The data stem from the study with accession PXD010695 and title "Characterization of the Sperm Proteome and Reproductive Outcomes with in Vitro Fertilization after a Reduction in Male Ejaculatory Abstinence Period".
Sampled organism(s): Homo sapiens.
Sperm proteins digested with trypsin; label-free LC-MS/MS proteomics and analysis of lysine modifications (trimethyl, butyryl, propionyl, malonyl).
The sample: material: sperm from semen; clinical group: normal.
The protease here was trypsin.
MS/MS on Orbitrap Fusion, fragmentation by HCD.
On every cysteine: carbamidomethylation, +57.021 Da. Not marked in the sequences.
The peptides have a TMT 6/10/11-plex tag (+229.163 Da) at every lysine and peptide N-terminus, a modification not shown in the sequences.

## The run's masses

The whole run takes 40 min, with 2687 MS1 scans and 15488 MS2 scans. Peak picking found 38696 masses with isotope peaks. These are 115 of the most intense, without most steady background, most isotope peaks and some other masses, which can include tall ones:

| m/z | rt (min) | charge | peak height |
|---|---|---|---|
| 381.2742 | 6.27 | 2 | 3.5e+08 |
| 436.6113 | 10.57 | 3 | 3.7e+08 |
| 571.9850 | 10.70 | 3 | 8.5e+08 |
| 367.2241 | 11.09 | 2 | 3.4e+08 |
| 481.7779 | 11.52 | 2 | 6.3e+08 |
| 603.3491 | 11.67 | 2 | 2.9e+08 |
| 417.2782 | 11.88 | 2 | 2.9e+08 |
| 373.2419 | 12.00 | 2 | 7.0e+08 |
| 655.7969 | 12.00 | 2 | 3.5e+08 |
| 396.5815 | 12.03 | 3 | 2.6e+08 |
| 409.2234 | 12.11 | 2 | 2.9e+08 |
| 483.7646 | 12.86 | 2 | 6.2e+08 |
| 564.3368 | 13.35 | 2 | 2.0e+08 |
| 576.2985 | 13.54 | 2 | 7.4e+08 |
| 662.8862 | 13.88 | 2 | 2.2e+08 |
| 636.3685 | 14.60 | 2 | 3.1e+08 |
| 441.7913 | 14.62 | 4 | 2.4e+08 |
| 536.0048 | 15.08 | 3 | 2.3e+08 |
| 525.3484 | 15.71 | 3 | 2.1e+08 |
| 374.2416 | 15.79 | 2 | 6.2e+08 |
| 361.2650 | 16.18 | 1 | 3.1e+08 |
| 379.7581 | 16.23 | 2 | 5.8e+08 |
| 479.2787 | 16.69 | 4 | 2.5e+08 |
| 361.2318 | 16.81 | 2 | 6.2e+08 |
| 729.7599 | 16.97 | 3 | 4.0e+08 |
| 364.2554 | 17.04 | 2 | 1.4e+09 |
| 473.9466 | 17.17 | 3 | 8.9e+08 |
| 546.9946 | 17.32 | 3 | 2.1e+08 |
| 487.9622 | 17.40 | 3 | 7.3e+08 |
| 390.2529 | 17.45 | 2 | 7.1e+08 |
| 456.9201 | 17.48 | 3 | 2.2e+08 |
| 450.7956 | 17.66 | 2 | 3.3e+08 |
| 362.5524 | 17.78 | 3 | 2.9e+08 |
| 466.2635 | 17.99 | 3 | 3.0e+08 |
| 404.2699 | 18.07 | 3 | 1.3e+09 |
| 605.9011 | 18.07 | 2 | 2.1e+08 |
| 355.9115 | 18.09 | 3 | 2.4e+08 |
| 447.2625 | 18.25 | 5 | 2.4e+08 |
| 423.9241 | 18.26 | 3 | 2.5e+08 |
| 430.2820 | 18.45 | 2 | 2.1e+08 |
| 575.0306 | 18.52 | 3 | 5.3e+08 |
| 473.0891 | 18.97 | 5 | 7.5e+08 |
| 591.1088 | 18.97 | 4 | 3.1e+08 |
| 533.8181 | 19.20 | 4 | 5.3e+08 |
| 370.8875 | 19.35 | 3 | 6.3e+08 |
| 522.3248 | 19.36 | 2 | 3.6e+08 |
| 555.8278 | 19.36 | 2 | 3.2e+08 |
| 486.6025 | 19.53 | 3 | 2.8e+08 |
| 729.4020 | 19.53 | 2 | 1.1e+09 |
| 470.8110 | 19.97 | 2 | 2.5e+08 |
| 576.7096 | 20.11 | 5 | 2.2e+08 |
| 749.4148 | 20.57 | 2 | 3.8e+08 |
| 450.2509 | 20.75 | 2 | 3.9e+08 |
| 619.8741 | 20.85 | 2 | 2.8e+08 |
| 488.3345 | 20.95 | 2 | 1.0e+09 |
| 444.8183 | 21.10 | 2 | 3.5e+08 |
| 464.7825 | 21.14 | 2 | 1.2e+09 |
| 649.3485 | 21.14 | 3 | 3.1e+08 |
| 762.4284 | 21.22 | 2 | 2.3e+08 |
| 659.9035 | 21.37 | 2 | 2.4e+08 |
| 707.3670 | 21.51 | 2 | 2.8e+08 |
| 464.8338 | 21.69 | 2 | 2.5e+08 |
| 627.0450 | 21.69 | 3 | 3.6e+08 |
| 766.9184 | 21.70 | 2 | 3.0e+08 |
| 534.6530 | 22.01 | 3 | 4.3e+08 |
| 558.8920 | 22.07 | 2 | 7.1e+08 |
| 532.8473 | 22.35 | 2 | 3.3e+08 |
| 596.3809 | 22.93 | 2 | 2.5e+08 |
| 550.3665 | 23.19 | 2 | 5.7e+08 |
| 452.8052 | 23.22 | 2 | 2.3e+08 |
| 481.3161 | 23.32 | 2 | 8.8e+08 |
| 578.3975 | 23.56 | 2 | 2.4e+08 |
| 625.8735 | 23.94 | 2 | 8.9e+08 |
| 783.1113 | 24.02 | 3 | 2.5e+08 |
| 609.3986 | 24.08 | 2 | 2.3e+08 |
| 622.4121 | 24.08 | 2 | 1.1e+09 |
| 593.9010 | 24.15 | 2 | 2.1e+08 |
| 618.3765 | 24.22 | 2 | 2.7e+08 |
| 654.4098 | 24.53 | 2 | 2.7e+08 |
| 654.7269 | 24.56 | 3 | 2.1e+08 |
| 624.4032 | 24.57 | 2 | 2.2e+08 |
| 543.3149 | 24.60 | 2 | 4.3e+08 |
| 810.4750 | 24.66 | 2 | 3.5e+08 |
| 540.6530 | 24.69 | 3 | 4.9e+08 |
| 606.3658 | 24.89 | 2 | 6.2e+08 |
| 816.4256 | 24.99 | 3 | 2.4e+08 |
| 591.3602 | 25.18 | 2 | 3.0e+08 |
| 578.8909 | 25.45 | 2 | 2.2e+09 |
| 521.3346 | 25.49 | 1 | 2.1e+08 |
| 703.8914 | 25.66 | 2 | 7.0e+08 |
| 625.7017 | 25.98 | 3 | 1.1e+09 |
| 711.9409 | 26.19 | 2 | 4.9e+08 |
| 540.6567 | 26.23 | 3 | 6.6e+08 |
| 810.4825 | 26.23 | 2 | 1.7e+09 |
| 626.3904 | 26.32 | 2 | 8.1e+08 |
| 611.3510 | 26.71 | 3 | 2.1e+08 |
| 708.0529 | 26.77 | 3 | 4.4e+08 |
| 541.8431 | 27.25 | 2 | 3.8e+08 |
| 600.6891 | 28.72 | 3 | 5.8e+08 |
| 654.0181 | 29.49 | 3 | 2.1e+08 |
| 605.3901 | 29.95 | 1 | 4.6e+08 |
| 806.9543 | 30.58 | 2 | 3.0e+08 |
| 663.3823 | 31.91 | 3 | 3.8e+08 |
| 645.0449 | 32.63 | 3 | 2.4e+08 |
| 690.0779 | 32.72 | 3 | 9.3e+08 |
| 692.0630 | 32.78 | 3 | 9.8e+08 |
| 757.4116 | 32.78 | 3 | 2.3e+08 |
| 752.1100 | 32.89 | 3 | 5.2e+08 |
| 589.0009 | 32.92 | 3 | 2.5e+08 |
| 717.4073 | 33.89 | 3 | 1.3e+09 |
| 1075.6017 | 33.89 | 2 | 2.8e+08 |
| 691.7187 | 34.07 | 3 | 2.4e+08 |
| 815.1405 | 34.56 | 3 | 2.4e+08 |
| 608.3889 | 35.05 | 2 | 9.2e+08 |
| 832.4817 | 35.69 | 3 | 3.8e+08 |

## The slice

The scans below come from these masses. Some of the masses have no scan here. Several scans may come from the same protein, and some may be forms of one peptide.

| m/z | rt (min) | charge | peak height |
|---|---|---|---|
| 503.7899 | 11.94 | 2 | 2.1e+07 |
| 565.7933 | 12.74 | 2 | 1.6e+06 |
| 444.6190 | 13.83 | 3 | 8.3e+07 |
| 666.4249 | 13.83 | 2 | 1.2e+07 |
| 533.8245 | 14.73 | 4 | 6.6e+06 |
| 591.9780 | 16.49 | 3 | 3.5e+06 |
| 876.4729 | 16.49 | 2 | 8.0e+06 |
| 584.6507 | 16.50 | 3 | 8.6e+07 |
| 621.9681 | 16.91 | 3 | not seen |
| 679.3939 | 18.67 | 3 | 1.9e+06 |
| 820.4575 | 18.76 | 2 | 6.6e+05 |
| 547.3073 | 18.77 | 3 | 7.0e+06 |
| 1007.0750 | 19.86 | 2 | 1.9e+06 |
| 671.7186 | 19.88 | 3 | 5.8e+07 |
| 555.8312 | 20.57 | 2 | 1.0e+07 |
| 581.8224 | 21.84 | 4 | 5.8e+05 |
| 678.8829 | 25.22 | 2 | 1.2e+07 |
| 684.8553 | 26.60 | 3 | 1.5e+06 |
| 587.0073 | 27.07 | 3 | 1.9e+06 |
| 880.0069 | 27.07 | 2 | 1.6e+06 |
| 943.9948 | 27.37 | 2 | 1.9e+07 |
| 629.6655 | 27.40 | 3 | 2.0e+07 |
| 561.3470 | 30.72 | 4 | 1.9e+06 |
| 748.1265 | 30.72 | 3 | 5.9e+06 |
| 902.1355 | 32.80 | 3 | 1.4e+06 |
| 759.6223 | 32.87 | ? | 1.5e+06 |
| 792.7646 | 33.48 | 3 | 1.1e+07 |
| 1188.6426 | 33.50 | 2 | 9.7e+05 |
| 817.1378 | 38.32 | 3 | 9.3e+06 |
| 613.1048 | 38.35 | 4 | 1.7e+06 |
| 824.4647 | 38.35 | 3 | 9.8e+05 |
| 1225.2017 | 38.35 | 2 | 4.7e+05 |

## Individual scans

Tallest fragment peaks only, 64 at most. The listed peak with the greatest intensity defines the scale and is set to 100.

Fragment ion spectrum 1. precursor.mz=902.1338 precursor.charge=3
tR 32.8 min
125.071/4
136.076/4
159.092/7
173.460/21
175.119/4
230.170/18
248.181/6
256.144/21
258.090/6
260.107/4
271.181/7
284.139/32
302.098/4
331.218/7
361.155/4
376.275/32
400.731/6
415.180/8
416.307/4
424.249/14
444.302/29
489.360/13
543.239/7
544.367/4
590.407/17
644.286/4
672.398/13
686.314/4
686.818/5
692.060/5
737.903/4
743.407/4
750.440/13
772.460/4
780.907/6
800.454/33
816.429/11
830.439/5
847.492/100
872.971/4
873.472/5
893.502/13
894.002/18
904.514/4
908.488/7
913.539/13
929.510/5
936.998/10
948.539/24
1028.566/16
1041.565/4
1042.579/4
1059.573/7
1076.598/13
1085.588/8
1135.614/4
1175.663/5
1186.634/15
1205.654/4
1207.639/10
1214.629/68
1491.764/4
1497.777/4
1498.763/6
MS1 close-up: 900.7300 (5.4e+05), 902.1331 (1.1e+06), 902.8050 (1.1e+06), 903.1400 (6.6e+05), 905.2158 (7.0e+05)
Ion assignments: 847.49: y5, 1214.63: b9, 800.45: b5, 284.14: internal PW, 376.28: y1, 444.30: b2, 948.54: y6, 256.14: internal PW-28, 230.17: cleaved tag, 590.41: y3, 1028.57: b7, 1186.63: a9, 424.25: y5^2+, 1076.60: y7, 913.54: b6, 489.36: y2, 672.40: b4, 750.44: y4, 1207.64: y8, 415.18: internal PWM, 1085.59: b8, 331.22: b1, 159.09: imm W, 543.24: internal PWMQ, 1059.57: y7-17, 258.09: internal PC, 644.29: internal PWMQT, 260.11: internal MQ, 361.16: internal MQT, 772.46: a5, 416.31: a2, 302.10: internal DGE
ID: TLPMQIDGEPWMQTPCTIK, high
Protein: Diacylglycerol kinase alpha (DGKA, P23743)

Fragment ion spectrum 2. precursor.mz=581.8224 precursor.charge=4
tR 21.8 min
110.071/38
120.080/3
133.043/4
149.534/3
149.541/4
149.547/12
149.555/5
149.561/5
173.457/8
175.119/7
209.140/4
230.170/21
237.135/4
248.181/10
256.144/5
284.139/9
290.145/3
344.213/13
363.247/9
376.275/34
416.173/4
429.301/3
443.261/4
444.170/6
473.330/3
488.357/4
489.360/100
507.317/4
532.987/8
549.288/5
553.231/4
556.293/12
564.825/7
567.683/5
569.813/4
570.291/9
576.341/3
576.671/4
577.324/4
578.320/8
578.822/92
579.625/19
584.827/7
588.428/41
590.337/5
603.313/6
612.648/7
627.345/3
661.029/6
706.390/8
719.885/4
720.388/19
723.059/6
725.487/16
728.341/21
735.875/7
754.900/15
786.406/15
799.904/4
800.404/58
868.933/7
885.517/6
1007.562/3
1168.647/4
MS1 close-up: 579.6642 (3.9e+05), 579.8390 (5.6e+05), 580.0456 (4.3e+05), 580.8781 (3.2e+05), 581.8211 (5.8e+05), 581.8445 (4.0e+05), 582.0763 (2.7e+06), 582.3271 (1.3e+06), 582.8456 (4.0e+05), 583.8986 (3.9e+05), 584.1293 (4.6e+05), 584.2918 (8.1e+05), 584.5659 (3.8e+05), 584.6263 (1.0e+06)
Ion assignments: 489.36: y2, 578.82: b7^2+, 800.40: b10^2+, 588.43: y3, 110.07: imm H, 376.28: y1, 728.34: b5, 230.17: cleaved tag, 720.39: b9^2+, 579.63: b11^3+, 725.49: y4, 344.21: b1, 556.29: b3, 363.25: y4^2+, 284.14: internal PW, 532.99: y9^3+, 584.83: y7^2+, 612.65: b12^3+, 868.93: b11^2+, 444.17: internal PWC, 885.52: y5, 661.03: y13^3+, 590.34: y11^3+, 256.14: internal PW-28, 577.32: precursor-18^4+, 133.04: imm C(cam), 237.14: internal HV, 569.81: b7-18^2+, 443.26: y5^2+, 1168.65: y7, 209.14: internal HV-28, 429.30: internal AK, 627.35: b8^2+
ID: NPDGDAKPWCHVLK, fairly high
Protein: Tissue-type plasminogen activator (PLAT, P00750)

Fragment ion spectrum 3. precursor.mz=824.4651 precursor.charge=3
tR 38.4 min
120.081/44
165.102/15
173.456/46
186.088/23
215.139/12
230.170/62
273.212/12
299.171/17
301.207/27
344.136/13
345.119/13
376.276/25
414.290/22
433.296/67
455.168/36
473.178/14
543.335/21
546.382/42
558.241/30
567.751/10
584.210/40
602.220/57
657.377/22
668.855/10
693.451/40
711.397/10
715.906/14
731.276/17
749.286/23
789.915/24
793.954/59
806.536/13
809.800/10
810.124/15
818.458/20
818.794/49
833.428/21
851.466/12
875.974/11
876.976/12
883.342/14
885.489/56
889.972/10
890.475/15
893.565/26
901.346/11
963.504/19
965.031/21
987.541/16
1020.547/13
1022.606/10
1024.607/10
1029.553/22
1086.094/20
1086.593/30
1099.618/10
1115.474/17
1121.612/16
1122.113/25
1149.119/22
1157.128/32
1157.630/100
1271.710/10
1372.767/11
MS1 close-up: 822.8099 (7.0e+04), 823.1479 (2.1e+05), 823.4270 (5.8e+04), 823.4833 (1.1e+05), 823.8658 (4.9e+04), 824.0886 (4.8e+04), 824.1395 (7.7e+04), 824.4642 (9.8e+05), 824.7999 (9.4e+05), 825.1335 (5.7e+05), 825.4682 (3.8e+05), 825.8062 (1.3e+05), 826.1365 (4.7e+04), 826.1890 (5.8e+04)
Ion assignments: 433.30: y2, 230.17: cleaved tag, 793.95: y12^2+, 885.49: b6, 818.79: precursor-17^3+, 120.08: imm F, 546.38: y3, 693.45: y4, 1086.59: y17^2+ isotope, 301.21: b1, 893.57: y6, 376.28: y1, 414.29: b2, 657.38: b4, 1029.55: y16^2+, 543.34: b3, 965.03: y15^2+, 1086.09: y17^2+, 818.46: precursor-18^3+, 1020.55: y16-18^2+, 806.54: y5, 273.21: a1, 215.14: internal TL, 851.47: y13^2+, 1372.77: y10, 1271.71: y9, 1099.62: b8
ID: AIENIDTLTNLESLFLGK plus a sodium ion in place of a proton (+21.982 Da), site not determined, fairly high
Protein: Protein phosphatase 1 regulatory subunit 7 (PPP1R7, Q15435)

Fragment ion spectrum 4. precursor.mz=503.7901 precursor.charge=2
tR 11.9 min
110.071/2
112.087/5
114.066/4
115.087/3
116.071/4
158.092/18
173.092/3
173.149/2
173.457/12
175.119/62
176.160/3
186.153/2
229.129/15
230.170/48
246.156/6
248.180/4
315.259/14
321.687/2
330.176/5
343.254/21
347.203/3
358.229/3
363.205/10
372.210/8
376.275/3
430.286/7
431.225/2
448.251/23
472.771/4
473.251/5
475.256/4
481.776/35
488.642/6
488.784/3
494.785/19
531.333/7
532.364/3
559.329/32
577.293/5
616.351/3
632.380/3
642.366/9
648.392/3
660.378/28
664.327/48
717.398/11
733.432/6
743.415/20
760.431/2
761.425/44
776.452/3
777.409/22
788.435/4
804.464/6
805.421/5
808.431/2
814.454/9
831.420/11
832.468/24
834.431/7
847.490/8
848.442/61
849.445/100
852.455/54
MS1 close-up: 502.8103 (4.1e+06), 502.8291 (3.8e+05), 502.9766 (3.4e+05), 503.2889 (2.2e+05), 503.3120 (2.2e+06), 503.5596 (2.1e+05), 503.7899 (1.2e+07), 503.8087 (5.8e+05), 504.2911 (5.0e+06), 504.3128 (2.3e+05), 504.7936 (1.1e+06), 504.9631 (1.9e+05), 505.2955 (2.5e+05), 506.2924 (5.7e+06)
Ion assignments: 175.12: y1, 230.17: cleaved tag, 664.33: y6, 761.43: b5, 559.33: b3, 660.38: b4, 832.47: b6, 448.25: y4, 343.25: b1, 743.42: b5-18, 494.79: precursor-18^2+, 158.09: y1-17, 229.13: y2-17, 315.26: a1, 814.45: b6-18, 642.37: b4-18, 430.29: b2, 531.33: a3, 246.16: y2, 804.46: a6, 733.43: a5, 112.09: imm R-17, 577.29: y5, 330.18: y3-17, 632.38: a4, 173.09: internal TA, 347.20: y3, 431.23: y4-17
ID: ISETTAR, high
Protein: ATP-dependent 6-phosphofructokinase, liver type (PFKL, P17858)

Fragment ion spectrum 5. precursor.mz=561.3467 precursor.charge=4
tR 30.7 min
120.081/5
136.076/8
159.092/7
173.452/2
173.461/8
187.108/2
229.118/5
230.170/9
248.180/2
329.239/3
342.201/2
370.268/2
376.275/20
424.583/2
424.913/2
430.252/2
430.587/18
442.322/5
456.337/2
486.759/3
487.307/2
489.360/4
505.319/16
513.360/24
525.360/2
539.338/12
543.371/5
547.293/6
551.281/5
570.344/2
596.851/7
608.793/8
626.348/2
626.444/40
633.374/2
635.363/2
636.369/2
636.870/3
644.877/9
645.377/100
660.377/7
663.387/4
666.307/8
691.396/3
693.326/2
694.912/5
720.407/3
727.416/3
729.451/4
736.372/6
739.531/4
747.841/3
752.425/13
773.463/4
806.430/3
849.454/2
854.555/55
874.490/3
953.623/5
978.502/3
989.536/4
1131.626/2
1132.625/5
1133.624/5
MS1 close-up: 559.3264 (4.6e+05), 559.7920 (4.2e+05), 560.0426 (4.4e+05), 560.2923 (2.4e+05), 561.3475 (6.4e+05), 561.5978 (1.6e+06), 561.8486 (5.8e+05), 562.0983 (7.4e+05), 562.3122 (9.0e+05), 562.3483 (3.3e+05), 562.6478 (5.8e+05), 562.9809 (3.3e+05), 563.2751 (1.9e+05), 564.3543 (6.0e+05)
Ion assignments: 645.38: y7^2+, 854.56: b6, 626.44: b4, 513.36: b3, 376.28: y1, 430.59: y7^3+, 505.32: y2, 752.43: y9^2+, 539.34: y5^2+, 230.17: cleaved tag, 596.85: y6^2+, 229.12: internal LD, 694.91: y8^2+, 442.32: b2, 953.62: b7, 739.53: b5, 329.24: b1, 720.41: y4, 636.87: y7-17^2+, 342.20: internal LLD, 636.37: y7-18^2+, 570.34: internal PDK, 633.37: y3, 487.31: y2-18
ID: VLALLDVPDKSQEK, high
Protein: Golgi-resident adenosine 3',5'-bisphosphate 3'-phosphatase (BPNT2, Q9NX62)

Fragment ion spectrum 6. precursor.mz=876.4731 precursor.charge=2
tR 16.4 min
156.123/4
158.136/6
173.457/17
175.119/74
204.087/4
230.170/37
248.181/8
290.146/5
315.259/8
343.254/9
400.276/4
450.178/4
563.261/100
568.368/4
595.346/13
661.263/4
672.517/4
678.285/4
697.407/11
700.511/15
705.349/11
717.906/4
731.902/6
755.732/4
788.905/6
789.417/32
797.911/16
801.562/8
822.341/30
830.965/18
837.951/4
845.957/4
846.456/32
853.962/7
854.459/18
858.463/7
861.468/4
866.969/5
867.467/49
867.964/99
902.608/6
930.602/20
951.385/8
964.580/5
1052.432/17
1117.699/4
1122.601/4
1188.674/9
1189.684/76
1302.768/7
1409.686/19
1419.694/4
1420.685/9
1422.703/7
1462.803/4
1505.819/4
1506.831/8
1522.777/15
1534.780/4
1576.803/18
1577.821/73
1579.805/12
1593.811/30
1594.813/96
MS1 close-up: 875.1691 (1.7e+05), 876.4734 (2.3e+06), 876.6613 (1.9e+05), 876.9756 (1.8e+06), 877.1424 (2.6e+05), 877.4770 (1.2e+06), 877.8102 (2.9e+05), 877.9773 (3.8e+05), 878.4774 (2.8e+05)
Ion assignments: 563.26: y4, 867.96: precursor-17^2+, 1189.68: b7, 175.12: y1, 1577.82: b10, 867.47: precursor-18^2+, 230.17: cleaved tag, 789.42: b10^2+, 822.34: y7, 930.60: b4, 1409.69: y10, 1052.43: y9, 700.51: b2, 595.35: b7^2+, 705.35: y10^2+, 343.25: b1, 315.26: a1, 801.56: b3, 951.39: y8, 1302.77: b8, 902.61: a4, 731.90: b9^2+, 290.15: y2, 450.18: y3, 672.52: a2, 661.26: y5-17, 1462.80: b9, 678.29: y5
ID: LKTEGSDLCDR, high
Protein: Dolichyl-diphosphooligosaccharide--protein glycosyltransferase subunit 1 (RPN1, P04843)

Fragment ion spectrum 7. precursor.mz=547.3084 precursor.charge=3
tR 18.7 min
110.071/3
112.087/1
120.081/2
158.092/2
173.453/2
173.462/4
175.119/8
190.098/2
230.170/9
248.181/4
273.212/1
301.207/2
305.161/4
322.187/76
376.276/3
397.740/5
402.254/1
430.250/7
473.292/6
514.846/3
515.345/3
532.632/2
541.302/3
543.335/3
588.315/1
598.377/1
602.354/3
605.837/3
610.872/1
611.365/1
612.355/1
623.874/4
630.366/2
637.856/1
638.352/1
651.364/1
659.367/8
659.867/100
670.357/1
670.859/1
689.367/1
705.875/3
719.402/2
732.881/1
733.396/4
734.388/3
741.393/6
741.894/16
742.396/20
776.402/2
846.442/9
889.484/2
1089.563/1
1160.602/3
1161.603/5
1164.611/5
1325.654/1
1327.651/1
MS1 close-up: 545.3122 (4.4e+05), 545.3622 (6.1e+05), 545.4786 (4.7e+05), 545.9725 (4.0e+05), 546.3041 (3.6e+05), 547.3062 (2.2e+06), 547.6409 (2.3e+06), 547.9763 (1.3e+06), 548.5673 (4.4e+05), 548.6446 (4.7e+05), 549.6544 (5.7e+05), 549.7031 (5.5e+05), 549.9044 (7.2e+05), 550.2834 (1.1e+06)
Ion assignments: 659.87: b8^2+, 322.19: y2, 230.17: cleaved tag, 846.44: b6, 175.12: y1, 430.25: b2, 473.29: internal DK, 397.74: y4^2+, 733.40: b9^2+, 305.16: y2-17, 543.34: b3, 602.35: b7^2+, 605.84: y8^2+, 515.35: a3, 541.30: precursor-18^3+, 120.08: imm F, 630.37: b4, 158.09: y1-17, 301.21: b1, 588.32: internal DKD, 273.21: a1, 670.86: y9^2+ isotope, 670.36: y9^2+, 402.25: a2, 112.09: imm R-17, 612.36: b4-18, 689.37: internal TDKD
ID: AELSTDKDFR, high
Protein: Ciliary microtubule-associated protein 3 (CIMAP3, Q8TCI5)

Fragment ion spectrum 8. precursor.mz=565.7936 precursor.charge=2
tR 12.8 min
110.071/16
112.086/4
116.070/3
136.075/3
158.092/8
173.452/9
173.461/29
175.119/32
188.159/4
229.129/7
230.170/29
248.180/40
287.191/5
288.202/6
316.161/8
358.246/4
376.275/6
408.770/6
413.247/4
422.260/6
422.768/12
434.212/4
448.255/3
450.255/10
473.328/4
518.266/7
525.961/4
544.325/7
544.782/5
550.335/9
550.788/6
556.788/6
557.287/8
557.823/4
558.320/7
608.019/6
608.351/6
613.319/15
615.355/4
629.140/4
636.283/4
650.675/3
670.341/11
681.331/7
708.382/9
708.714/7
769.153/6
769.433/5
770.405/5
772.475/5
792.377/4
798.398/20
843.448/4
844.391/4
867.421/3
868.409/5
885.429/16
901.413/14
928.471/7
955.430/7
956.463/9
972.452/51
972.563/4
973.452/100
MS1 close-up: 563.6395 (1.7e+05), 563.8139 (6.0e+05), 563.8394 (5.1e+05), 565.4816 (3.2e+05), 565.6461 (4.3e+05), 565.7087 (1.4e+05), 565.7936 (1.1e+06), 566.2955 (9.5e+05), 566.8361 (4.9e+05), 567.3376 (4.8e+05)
Ion assignments: 175.12: y1, 230.17: cleaved tag, 798.40: b5, 885.43: b6, 613.32: b3, 670.34: b4, 450.26: b2, 956.46: b7, 316.16: y3-17, 557.29: precursor-18^2+ isotope, 158.09: y1-17, 928.47: a7, 681.33: y6, 229.13: y2-17, 518.27: y5, 556.79: precursor-18^2+, 422.26: a2, 287.19: b1, 770.41: a5, 868.41: b6-17, 844.39: y7, 112.09: imm R-17, 867.42: b6-18, 136.08: imm Y
ID: GYYGQSAR, high
Protein: Tight junction protein 2 (TJP2, Q9UDY2)

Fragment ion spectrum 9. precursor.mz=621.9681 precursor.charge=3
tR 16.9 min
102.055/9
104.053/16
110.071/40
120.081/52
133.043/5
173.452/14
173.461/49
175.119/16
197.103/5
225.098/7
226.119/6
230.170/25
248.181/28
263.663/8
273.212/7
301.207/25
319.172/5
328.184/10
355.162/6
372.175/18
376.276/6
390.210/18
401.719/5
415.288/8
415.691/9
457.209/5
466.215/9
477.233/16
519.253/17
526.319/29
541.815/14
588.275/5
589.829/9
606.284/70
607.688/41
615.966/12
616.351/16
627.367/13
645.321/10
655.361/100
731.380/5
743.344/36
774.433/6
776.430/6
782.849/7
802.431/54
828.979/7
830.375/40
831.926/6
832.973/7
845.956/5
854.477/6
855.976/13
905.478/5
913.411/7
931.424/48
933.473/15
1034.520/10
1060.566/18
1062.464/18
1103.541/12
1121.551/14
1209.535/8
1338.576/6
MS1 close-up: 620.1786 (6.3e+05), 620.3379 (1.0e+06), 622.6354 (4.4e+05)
Ion assignments: 655.36: b4, 606.28: y6, 802.43: b5, 120.08: imm F, 931.42: y9, 830.38: y8, 110.07: imm H, 743.34: y7, 526.32: b3, 301.21: b1, 230.17: cleaved tag, 372.18: y7^2+, 1062.46: y10, 390.21: y4, 519.25: y5, 175.12: y1, 104.05: imm M, 933.47: b6, 1121.55: b8, 627.37: a4, 615.97: precursor-18^3+, 1103.54: b8-18, 1034.52: b7, 102.06: imm E, 466.22: y9^2+, 415.69: y8^2+, 1209.54: y11, 225.10: internal SH, 913.41: y9-18, 273.21: a1, 774.43: a5, 355.16: internal PQE, 226.12: internal PQ, 1338.58: y12, 319.17: y3, 457.21: y9-18^2+, 905.48: a6, 197.10: internal SH-28, 588.28: y6-18
ID: APQEFMTSHSEAGSR, high
Protein: ADP-dependent glucokinase (ADPGK, Q9BRR6)

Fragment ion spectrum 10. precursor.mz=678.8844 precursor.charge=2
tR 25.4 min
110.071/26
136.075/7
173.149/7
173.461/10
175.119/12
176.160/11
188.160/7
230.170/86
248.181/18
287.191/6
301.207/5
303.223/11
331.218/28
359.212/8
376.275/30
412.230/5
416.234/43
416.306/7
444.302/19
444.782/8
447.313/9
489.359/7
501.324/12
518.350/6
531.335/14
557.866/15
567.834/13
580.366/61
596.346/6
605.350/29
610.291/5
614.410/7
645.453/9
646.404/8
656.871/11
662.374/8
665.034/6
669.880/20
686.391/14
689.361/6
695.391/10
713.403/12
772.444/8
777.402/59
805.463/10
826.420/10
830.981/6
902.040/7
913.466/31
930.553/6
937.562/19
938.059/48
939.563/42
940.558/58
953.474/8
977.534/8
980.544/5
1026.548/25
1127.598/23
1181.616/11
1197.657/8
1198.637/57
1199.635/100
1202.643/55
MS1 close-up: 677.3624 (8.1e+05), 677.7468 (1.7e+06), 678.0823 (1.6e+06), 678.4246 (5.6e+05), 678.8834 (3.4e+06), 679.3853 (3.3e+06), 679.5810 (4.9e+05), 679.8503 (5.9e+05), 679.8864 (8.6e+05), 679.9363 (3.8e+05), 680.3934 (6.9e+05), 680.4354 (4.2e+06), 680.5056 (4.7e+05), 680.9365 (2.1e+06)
Ion assignments: 230.17: cleaved tag, 580.37: y3, 777.40: b5, 913.47: y6, 331.22: b1, 1026.55: y7, 669.88: precursor-18^2+, 444.30: b2, 531.34: b3, 567.83: b6^2+, 303.22: a1, 695.39: y4, 662.37: b4, 416.31: a2, 596.35: b7^2+
ID: TLSMDKGF, high
Protein: ATP-dependent 6-phosphofructokinase, liver type (PFKL, P17858)

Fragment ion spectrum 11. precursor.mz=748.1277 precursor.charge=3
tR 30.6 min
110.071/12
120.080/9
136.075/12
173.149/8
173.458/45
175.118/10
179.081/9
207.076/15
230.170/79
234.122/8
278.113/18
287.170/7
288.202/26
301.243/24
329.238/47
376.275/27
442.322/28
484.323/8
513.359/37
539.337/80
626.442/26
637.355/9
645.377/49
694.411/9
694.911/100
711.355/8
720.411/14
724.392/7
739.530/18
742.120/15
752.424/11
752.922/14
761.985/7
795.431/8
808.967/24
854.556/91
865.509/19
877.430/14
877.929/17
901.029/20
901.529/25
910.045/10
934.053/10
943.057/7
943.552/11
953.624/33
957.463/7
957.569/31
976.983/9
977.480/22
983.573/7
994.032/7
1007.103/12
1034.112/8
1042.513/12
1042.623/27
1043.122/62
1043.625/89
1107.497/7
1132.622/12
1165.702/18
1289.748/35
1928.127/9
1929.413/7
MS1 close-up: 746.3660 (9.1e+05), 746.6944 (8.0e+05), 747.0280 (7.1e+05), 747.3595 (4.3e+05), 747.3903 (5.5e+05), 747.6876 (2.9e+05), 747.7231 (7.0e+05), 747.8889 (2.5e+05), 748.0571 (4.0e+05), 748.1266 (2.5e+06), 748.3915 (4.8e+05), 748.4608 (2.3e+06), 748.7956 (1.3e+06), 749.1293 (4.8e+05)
The same neutral mass as scan 5, in a different charge state and at about the same time. Shared peaks include scan 5's b6, b7, y1, y4, y5^2+, y7^2+, y8^2+ and y9^2+.
Ion assignments: 694.91: y8^2+, 854.56: b6, 539.34: y5^2+, 230.17: cleaved tag, 645.38: y7^2+, 329.24: b1, 513.36: b3, 1289.75: y7, 953.62: b7, 957.57: y13^2+, 442.32: b2, 376.28: y1, 626.44: b4, 901.53: y12^2+ isotope, 808.97: y10^2+, 301.24: a1, 901.03: y12^2+, 865.51: y11^2+, 739.53: b5, 1165.70: b9, 742.12: precursor-18^3+, 720.41: y4, 752.92: y9^2+ isotope, 752.42: y9^2+, 934.05: b13^2+, 761.99: b10^2+
ID: VLALLDVPDKSQEK, high
Protein: Golgi-resident adenosine 3',5'-bisphosphate 3'-phosphatase (BPNT2, Q9NX62)

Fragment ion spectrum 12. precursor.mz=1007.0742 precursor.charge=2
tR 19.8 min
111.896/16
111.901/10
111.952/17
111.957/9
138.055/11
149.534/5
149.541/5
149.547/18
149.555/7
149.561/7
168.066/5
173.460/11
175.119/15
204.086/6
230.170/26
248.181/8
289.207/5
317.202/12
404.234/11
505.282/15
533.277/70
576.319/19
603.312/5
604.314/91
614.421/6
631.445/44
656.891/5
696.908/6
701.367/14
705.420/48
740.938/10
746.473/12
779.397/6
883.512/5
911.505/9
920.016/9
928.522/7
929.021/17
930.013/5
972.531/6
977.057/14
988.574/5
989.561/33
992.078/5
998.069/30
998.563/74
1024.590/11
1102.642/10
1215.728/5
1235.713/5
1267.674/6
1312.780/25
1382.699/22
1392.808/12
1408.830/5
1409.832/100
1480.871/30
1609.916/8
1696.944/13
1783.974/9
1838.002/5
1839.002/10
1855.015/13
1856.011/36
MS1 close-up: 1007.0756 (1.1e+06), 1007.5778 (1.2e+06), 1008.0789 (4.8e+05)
Ion assignments: 1409.83: y10, 604.31: b4, 998.56: precursor-17^2+, 533.28: b3, 705.42: y10^2+, 631.45: y3, 989.56: y6, 998.07: precursor-18^2+, 1480.87: y11, 230.17: cleaved tag, 1312.78: y9, 1382.70: b11, 576.32: a4, 175.12: y1, 505.28: a3, 701.37: b5, 1696.94: y13, 1392.81: y10-17, 746.47: y4, 317.20: b1, 1024.59: b8, 404.23: b2, 740.94: y11^2+, 1102.64: y7, 911.51: b7, 920.02: b13^2+, 1609.92: y12, 972.53: y6-17, 696.91: y10-17^2+, 1267.67: b10, 614.42: y3-17, 656.89: y9^2+, 1215.73: y8, 289.21: a1, 883.51: a7
ID: SSEAPPLINEDVKR, high
Protein: Dolichyl-diphosphooligosaccharide--protein glycosyltransferase subunit 1 (RPN1, P04843)

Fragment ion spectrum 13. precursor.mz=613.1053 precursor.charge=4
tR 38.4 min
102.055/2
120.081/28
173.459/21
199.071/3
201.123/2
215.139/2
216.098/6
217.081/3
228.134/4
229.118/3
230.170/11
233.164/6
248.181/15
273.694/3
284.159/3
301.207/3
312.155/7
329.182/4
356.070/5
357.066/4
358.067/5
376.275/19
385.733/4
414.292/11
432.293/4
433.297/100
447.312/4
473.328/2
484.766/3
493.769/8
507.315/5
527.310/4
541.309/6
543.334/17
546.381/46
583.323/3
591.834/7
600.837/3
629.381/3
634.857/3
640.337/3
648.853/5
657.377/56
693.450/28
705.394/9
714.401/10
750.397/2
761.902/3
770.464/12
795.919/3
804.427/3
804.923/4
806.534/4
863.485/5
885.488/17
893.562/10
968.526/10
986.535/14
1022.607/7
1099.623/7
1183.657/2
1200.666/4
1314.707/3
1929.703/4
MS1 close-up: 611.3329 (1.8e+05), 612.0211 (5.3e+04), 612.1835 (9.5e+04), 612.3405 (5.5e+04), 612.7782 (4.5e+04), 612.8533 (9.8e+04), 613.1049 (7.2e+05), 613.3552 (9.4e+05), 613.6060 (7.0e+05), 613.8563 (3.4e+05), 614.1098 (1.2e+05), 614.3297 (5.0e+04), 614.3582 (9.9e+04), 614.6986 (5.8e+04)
Relative to scan 3, this peptide measures about 21.98 Da lighter. Shared peaks include scan 3's b6, b8, y1, y2, y3, y4, y5 and y6.
Ion assignments: 433.30: y2, 657.38: b4, 546.38: y3, 693.45: y4, 120.08: imm F, 376.28: y1, 543.33: b3, 885.49: b6, 986.54: b7, 770.46: b5, 230.17: cleaved tag, 414.29: b2, 893.56: y6, 968.53: b7-18, 1099.62: b8, 1022.61: y7, 216.10: internal TN, 228.13: internal NI, 806.53: y5, 1200.67: b9, 329.18: internal LTN, 217.08: internal DT, 301.21: b1, 273.69: y3^2+, 199.07: internal DT-18, 1314.71: b10, 629.38: a4, 229.12: internal ID, 201.12: internal SL, 102.06: imm E, 215.14: internal TL
ID: AIENIDTLTNLESLFLGK, high
Protein: Protein phosphatase 1 regulatory subunit 7 (PPP1R7, Q15435)

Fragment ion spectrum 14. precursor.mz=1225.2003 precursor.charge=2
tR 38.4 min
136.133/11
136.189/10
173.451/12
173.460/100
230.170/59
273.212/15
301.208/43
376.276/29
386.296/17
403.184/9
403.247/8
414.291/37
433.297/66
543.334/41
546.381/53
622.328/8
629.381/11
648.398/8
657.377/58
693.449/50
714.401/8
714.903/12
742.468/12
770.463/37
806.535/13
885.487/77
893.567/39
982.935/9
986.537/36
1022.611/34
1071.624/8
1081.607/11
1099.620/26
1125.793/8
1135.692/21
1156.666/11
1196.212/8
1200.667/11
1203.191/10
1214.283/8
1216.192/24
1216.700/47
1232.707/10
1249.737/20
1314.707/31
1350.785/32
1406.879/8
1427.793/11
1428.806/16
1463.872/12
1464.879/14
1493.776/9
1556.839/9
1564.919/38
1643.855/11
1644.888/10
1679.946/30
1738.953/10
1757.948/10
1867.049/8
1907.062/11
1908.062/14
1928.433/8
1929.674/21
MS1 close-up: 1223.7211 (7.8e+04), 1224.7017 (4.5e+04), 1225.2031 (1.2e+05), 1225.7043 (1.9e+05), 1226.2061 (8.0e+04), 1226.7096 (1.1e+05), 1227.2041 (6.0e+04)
Same neutral mass as scan 13, at another charge and at about the same time. The peaks in common include that scan's b10, y1, y2, y3, y4, y5, y6 and y7.
Ion assignments: 885.49: b6, 433.30: y2, 230.17: cleaved tag, 657.38: b4, 546.38: y3, 693.45: y4, 1216.70: precursor-17^2+, 301.21: b1, 543.33: b3, 893.57: y6, 1564.92: y12, 414.29: b2, 770.46: b5, 986.54: b7, 1022.61: y7, 1350.79: y10, 1314.71: b10, 1679.95: y13, 376.28: y1, 1099.62: b8, 1216.19: precursor-18^2+, 1135.69: y8, 1249.74: y9, 386.30: a2, 1428.81: b11 isotope, 273.21: a1, 1908.06: y15 isotope, 1464.88: y11 isotope, 806.54: y5, 742.47: a5, 1463.87: y11, 1200.67: b9, 629.38: a4, 1081.61: b8-18, 1427.79: b11, 1907.06: y15, 1232.71: y9-17, 1738.95: b14-18, 1556.84: b12, 1071.62: a8
ID: AIENIDTLTNLESLFLGK, high
Protein: Protein phosphatase 1 regulatory subunit 7 (PPP1R7, Q15435)

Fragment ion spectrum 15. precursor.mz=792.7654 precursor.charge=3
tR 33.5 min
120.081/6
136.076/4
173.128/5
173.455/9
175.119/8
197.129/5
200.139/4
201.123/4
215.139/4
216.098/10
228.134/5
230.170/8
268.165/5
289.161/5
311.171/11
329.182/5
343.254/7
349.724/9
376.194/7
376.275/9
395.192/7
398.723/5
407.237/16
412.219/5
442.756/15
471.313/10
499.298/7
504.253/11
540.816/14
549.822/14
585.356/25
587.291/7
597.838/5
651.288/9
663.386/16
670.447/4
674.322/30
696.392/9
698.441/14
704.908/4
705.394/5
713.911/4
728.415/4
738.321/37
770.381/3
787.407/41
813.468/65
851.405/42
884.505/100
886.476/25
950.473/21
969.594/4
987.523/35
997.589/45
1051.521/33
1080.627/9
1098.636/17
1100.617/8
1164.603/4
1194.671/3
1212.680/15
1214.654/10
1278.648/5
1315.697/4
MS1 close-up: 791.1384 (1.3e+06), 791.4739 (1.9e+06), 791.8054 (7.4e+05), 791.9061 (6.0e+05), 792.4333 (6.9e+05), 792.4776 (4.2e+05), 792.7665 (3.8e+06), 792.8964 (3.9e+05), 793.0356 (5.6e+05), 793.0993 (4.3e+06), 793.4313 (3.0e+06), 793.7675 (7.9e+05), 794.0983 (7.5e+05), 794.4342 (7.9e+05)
Ion assignments: 884.51: b6, 813.47: b5, 997.59: b7, 851.41: y7, 787.41: y7-64, 738.32: y6, 987.52: y9-64, 1051.52: y9, 674.32: y6-64, 585.36: b3, 886.48: y8-64, 950.47: y8, 1098.64: b8, 1212.68: b9, 698.44: b4, 311.17: internal LTN-18, 504.25: y4, 216.10: internal TN, 1214.65: y11-64, 471.31: b2, 1080.63: b8-18, 651.29: y5, 230.17: cleaved tag, 175.12: y1, 376.19: y3, 343.25: b1, 587.29: y5-64, 173.13: internal TV-28, 197.13: internal LT-18, 1278.65: y11, 329.18: internal LTN, 289.16: y2, 228.13: internal NL, 215.14: internal LT, 1164.60: y10, 201.12: internal TV, 969.59: a7, 1315.70: y12-64, 200.14: internal NL-28, 670.45: a4, 1194.67: b9-18
ID: LQNLDALTNLTVLSM[+15.9949]QSNR, high
Protein: Protein phosphatase 1 regulatory subunit 7 (PPP1R7, Q15435)

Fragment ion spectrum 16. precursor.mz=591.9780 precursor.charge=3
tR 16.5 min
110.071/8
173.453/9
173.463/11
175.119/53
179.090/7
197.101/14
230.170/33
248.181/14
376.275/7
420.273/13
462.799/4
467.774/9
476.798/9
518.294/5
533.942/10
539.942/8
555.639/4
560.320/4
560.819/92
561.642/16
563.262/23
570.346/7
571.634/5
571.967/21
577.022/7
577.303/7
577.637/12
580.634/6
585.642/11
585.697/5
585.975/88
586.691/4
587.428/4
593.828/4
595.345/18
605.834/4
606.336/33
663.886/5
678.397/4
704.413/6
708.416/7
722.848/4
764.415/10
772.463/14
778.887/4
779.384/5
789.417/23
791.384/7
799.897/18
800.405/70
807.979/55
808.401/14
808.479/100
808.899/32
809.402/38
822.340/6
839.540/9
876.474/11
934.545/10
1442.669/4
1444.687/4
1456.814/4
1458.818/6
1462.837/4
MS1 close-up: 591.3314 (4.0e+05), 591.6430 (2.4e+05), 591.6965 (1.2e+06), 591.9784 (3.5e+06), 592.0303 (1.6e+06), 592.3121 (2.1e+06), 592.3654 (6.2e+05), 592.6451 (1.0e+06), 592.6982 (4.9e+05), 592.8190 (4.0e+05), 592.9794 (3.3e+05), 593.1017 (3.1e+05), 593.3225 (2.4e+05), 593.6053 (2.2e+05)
Ion assignments: none
ID: no confident match

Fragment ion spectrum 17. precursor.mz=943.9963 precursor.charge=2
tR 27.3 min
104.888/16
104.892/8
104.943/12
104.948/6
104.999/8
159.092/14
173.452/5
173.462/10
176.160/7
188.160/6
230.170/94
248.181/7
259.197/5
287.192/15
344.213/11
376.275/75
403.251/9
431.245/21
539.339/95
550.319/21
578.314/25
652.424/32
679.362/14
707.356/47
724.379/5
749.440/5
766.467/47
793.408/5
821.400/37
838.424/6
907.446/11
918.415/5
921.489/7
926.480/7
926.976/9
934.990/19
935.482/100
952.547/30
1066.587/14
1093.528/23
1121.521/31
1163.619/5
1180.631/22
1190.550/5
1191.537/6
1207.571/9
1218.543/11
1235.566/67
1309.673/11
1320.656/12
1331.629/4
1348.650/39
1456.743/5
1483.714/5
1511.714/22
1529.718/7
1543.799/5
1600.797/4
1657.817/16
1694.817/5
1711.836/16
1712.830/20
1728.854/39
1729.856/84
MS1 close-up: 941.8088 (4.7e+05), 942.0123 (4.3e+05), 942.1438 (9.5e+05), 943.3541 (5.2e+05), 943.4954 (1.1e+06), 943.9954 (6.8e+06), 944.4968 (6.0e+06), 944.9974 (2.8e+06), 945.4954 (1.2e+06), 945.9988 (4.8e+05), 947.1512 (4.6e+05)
Ion assignments: 935.48: precursor-17^2+, 539.34: y2, 230.17: cleaved tag, 376.28: y1, 1235.57: b9, 707.36: b5, 766.47: y4, 1348.65: b10, 821.40: b6, 652.42: y3, 1121.52: b8, 952.55: y5, 578.31: b4, 1093.53: a8, 1511.71: b11, 1180.63: y7, 431.25: b3, 550.32: a4, 934.99: precursor-18^2+, 287.19: b1, 679.36: a5, 1066.59: y6, 159.09: imm W, 1320.66: a10, 1309.67: y8, 1218.54: b9-17, 344.21: b2, 403.25: a3, 1207.57: a9, 1456.74: y9, 749.44: y4-17, 918.42: b7-17, 793.41: a6, 1483.71: a11, 259.20: a1, 1331.63: b10-17, 1600.80: y11
ID: GGSFENNWNIYK, high
Protein: ATP-dependent 6-phosphofructokinase, liver type (PFKL, P17858)

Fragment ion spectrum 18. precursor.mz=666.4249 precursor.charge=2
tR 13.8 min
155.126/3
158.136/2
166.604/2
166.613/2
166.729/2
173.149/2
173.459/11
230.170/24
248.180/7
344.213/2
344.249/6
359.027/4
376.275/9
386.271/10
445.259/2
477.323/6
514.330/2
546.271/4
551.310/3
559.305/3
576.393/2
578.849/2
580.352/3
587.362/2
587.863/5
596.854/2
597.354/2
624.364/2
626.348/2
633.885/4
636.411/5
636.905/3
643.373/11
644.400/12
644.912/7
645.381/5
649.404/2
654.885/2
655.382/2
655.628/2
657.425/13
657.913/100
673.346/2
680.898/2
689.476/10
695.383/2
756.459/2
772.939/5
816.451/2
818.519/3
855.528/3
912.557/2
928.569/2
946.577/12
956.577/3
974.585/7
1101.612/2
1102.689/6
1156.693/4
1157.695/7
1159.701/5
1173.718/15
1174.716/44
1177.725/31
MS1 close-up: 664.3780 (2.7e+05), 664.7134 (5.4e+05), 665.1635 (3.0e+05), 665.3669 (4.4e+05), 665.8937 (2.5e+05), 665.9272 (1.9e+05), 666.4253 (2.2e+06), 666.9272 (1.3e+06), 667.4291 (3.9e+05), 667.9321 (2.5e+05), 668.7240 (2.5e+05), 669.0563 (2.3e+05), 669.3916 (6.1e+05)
Ion assignments: 657.91: precursor-17^2+, 230.17: cleaved tag, 657.43: precursor-18^2+, 946.58: y6, 643.37: b3, 689.48: y4, 386.27: b1, 376.28: y1, 477.32: y2, 956.58: b6, 855.53: b5, 818.52: y5, 576.39: y3, 756.46: b4, 514.33: b2, 928.57: y6-18, 626.35: b3-17
ID: RQELVTK, high
Protein: Dolichyl-diphosphooligosaccharide--protein glycosyltransferase subunit 1 (RPN1, P04843)

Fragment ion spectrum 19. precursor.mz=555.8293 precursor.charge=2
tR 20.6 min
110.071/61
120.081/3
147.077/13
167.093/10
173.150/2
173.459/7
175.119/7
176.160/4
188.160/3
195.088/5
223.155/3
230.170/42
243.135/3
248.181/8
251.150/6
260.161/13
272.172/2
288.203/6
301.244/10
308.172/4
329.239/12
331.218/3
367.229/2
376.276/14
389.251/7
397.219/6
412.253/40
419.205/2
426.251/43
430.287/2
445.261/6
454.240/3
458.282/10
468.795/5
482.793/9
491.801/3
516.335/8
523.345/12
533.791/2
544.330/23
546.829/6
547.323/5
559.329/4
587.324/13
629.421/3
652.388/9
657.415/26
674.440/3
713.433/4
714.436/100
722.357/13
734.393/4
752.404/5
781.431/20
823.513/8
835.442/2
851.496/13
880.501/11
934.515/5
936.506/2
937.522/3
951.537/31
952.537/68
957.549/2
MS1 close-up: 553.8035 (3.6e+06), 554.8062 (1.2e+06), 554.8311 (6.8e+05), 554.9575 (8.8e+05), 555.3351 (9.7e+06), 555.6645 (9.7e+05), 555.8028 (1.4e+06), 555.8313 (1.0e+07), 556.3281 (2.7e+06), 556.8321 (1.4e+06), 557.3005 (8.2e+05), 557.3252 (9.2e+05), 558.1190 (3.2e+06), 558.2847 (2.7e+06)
Ion assignments: 714.44: b5, 110.07: imm H, 426.25: b6^2+, 230.17: cleaved tag, 657.42: b4, 544.33: b3, 851.50: b6, 147.08: y1, 260.16: y2, 167.09: internal GH-28, 482.79: b7^2+, 516.34: a3, 397.22: y3, 445.26: b2, 251.15: internal HL, 195.09: internal GH, 308.17: internal LGH, 454.24: y4, 243.14: y2-17, 629.42: a4, 223.16: internal HL-28, 331.22: b1
ID: TNVLGHLQ, high
Protein: ATP-dependent 6-phosphofructokinase, liver type (PFKL, P17858)

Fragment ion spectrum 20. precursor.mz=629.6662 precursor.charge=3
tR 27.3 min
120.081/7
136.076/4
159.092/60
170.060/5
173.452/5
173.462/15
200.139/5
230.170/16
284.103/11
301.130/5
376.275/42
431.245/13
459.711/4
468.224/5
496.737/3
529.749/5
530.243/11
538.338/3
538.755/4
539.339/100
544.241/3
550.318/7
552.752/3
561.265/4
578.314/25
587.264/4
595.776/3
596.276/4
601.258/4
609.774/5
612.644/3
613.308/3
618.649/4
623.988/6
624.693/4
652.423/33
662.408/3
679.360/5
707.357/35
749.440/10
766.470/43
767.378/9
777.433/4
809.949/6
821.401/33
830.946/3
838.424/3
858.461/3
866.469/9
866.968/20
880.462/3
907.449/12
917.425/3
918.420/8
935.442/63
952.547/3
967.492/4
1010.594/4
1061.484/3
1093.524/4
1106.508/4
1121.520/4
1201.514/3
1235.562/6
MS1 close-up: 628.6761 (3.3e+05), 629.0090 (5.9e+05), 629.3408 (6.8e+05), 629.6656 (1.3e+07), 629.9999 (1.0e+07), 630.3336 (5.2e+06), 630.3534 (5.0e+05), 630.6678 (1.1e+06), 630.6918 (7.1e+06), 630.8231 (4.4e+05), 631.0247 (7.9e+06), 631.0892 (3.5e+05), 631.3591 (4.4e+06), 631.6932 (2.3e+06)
The same neutral mass as scan 17, in a different charge state and at about the same time. The peaks in common include that scan's b6, b8, b9, y1, y2, y3, y4 and y5.
Ion assignments: 539.34: y2, 935.44: b7, 159.09: imm W, 766.47: y4, 376.28: y1, 707.36: b5, 652.42: y3, 821.40: b6, 578.31: b4, 230.17: cleaved tag, 431.25: b3, 907.45: a7, 749.44: y4-17, 918.42: b7-17, 120.08: imm F, 550.32: a4, 623.99: precursor-17^3+, 1235.56: b9, 301.13: internal NW, 679.36: a5, 136.08: imm Y, 1121.52: b8, 1093.52: a8, 952.55: y5, 917.43: b7-18
ID: GGSFENNWNIYK, high
Protein: ATP-dependent 6-phosphofructokinase, liver type (PFKL, P17858)

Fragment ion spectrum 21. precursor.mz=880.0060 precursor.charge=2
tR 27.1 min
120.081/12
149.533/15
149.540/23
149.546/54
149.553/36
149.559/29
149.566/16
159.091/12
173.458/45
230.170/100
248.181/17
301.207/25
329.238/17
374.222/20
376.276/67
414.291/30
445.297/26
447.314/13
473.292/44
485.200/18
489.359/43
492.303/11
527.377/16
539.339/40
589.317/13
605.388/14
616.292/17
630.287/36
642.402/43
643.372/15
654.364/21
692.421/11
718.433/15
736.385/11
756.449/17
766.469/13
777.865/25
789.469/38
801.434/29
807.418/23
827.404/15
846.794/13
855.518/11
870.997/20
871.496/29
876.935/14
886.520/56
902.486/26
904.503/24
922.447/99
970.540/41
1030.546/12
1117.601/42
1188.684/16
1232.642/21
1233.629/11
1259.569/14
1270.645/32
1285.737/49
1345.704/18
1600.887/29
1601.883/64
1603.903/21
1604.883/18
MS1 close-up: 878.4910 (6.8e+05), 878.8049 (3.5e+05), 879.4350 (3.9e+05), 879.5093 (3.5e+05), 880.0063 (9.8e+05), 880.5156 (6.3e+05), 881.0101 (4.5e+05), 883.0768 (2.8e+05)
Ion assignments: 230.17: cleaved tag, 376.28: y1, 489.36: y2, 642.40: b4, 1117.60: y8, 970.54: b7, 789.47: y5, 1270.65: b10, 414.29: b2, 871.50: precursor-17^2+, 301.21: b1, 904.50: y6, 1232.64: y9, 871.00: precursor-18^2+, 1345.70: y10, 756.45: b5, 527.38: b3, 718.43: y4, 855.52: b6
ID: ALLDNVDANDLK, high
Protein: Ral GTPase-activating protein subunit alpha-2 (RALGAPA2, Q2PPJ7)

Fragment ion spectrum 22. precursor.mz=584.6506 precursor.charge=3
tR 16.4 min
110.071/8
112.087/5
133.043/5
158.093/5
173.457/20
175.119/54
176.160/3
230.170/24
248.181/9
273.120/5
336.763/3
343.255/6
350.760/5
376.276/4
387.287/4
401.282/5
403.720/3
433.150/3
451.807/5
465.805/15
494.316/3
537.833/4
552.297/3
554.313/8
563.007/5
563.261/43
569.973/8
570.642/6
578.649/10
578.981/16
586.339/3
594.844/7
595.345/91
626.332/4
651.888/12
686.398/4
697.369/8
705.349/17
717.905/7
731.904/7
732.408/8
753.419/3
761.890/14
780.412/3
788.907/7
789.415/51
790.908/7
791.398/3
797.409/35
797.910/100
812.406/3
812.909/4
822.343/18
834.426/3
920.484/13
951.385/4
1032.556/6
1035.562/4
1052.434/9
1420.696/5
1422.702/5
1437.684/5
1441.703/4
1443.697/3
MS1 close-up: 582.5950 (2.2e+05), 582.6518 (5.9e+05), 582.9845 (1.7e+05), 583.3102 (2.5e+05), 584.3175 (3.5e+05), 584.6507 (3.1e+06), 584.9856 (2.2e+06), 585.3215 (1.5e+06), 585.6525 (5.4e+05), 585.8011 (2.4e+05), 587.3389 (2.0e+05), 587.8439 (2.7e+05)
Same neutral mass as scan 6, in a different charge state and at about the same time. Shared peaks include that scan's b9^2+, b10^2+, y1, y4, y7, y8, y9 and y10^2+.
Ion assignments: 595.35: b7^2+, 175.12: y1, 789.42: b10^2+, 563.26: y4, 230.17: cleaved tag, 822.34: y7, 705.35: y10^2+, 578.98: precursor-17^3+, 465.81: b4^2+, 651.89: b8^2+, 578.65: precursor-18^3+, 1052.43: y9, 732.41: b9^2+ isotope, 731.90: b9^2+, 343.26: b1, 133.04: imm C(cam), 273.12: y2-17, 401.28: b3^2+, 350.76: b2^2+, 112.09: imm R-17, 158.09: y1-17, 951.39: y8, 537.83: b6^2+, 433.15: y3-17, 494.32: b5^2+, 780.41: b10-18^2+, 586.34: b7-18^2+
ID: LKTEGSDLCDR, high
Protein: Dolichyl-diphosphooligosaccharide--protein glycosyltransferase subunit 1 (RPN1, P04843)

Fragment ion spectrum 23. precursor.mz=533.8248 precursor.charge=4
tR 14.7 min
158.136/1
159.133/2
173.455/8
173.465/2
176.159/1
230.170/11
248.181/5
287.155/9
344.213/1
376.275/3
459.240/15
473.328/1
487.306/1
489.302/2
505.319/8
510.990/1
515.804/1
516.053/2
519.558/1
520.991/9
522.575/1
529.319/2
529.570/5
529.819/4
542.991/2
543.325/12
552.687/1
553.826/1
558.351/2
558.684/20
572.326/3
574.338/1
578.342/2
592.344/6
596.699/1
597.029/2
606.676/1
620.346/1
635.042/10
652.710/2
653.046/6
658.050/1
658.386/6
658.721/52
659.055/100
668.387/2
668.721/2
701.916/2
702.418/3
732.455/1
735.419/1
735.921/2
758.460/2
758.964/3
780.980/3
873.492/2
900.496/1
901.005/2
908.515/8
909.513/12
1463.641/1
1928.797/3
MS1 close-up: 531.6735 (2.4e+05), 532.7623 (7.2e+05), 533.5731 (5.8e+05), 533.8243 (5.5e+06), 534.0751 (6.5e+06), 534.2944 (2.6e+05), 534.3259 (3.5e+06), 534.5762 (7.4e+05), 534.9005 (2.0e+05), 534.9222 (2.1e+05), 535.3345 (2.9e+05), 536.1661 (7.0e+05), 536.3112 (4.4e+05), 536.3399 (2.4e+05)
Ion assignments: 558.68: y8^3+, 459.24: b2, 543.33: b8^3+, 230.17: cleaved tag, 520.99: y7^3+, 505.32: y2, 529.57: precursor-17^4+, 529.82: precursor-17^4+ isotope, 780.98: y7^2+, 572.33: b3, 376.28: y1, 529.32: precursor-18^4+, 597.03: y9^3+, 489.30: y4^2+, 578.34: b6^2+, 553.83: y5^2+, 487.31: y2-18, 620.35: y3, 344.21: b1, 732.46: y6^2+
ID: NDIPKEKDEK, high
Protein: Lactoylglutathione lyase (GLO1, Q04760)

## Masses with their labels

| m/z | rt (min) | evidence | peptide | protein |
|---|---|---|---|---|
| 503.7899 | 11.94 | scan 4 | ISETTAR | PFKL |
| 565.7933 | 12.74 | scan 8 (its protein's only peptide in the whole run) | GYYGQSAR | TJP2 (rests on one peptide) |
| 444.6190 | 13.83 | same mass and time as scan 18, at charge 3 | RQELVTK | RPN1 |
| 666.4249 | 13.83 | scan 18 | RQELVTK | RPN1 |
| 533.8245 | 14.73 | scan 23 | NDIPKEKDEK | GLO1 |
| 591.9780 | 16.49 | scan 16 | unlabelled | - |
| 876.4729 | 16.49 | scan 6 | LKTEGSDLCDR | RPN1 |
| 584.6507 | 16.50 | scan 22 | LKTEGSDLCDR | RPN1 |
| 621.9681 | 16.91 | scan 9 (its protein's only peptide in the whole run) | APQEFMTSHSEAGSR | ADPGK (rests on one peptide) |
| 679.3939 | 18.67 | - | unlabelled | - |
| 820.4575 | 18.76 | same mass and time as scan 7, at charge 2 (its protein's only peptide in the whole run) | AELSTDKDFR | CIMAP3 (rests on one peptide) |
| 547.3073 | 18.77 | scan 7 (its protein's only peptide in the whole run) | AELSTDKDFR | CIMAP3 (rests on one peptide) |
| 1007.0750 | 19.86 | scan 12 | SSEAPPLINEDVKR | RPN1 |
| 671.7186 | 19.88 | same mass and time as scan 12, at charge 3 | SSEAPPLINEDVKR | RPN1 |
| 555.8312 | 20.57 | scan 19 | TNVLGHLQ | PFKL |
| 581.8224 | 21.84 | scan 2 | NPDGDAKPWCHVLK | PLAT |
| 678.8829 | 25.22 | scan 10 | TLSMDKGF | PFKL |
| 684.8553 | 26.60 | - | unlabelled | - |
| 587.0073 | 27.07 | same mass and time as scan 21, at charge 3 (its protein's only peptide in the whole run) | ALLDNVDANDLK | RALGAPA2 (rests on one peptide) |
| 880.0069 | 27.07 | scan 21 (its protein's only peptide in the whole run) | ALLDNVDANDLK | RALGAPA2 (rests on one peptide) |
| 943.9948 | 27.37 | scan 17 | GGSFENNWNIYK | PFKL |
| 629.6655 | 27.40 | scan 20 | GGSFENNWNIYK | PFKL |
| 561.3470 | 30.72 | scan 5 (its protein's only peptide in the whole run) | VLALLDVPDKSQEK | BPNT2 (rests on one peptide) |
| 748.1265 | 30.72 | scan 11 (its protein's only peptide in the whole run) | VLALLDVPDKSQEK | BPNT2 (rests on one peptide) |
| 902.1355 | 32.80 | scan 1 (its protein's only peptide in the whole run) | TLPMQIDGEPWMQTPCTIK | DGKA (rests on one peptide) |
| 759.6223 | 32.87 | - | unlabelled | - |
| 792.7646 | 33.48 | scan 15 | LQNLDALTNLTVLSM[+15.9949]QSNR | PPP1R7 |
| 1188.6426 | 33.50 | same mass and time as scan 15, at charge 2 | LQNLDALTNLTVLSM[+15.9949]QSNR | PPP1R7 |
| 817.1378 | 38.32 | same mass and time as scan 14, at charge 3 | AIENIDTLTNLESLFLGK | PPP1R7 |
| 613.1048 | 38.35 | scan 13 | AIENIDTLTNLESLFLGK | PPP1R7 |
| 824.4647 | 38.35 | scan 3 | AIENIDTLTNLESLFLGK + a sodium ion in place of a proton (+21.982 Da) (site open) | PPP1R7 |
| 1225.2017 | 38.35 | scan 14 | AIENIDTLTNLESLFLGK | PPP1R7 |

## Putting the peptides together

- Scans 3, 13, 14 and 15: 2 peptides of Protein phosphatase 1 regulatory subunit 7 (PPP1R7, Q15435). These scans cover residues 200-217 and 223-241 of its 360 residues.
- Scans 4, 10, 17, 19 and 20: 4 peptides of ATP-dependent 6-phosphofructokinase, liver type (PFKL, P17858). These scans cover residues 145-151, 375-386, 655-662 and 773-780 of its 780 residues.
- Scans 6, 12, 18 and 22: 3 peptides of Dolichyl-diphosphooligosaccharide--protein glycosyltransferase subunit 1 (RPN1, P04843). These scans cover residues 25-38, 537-547 and 593-599 of its 607 residues.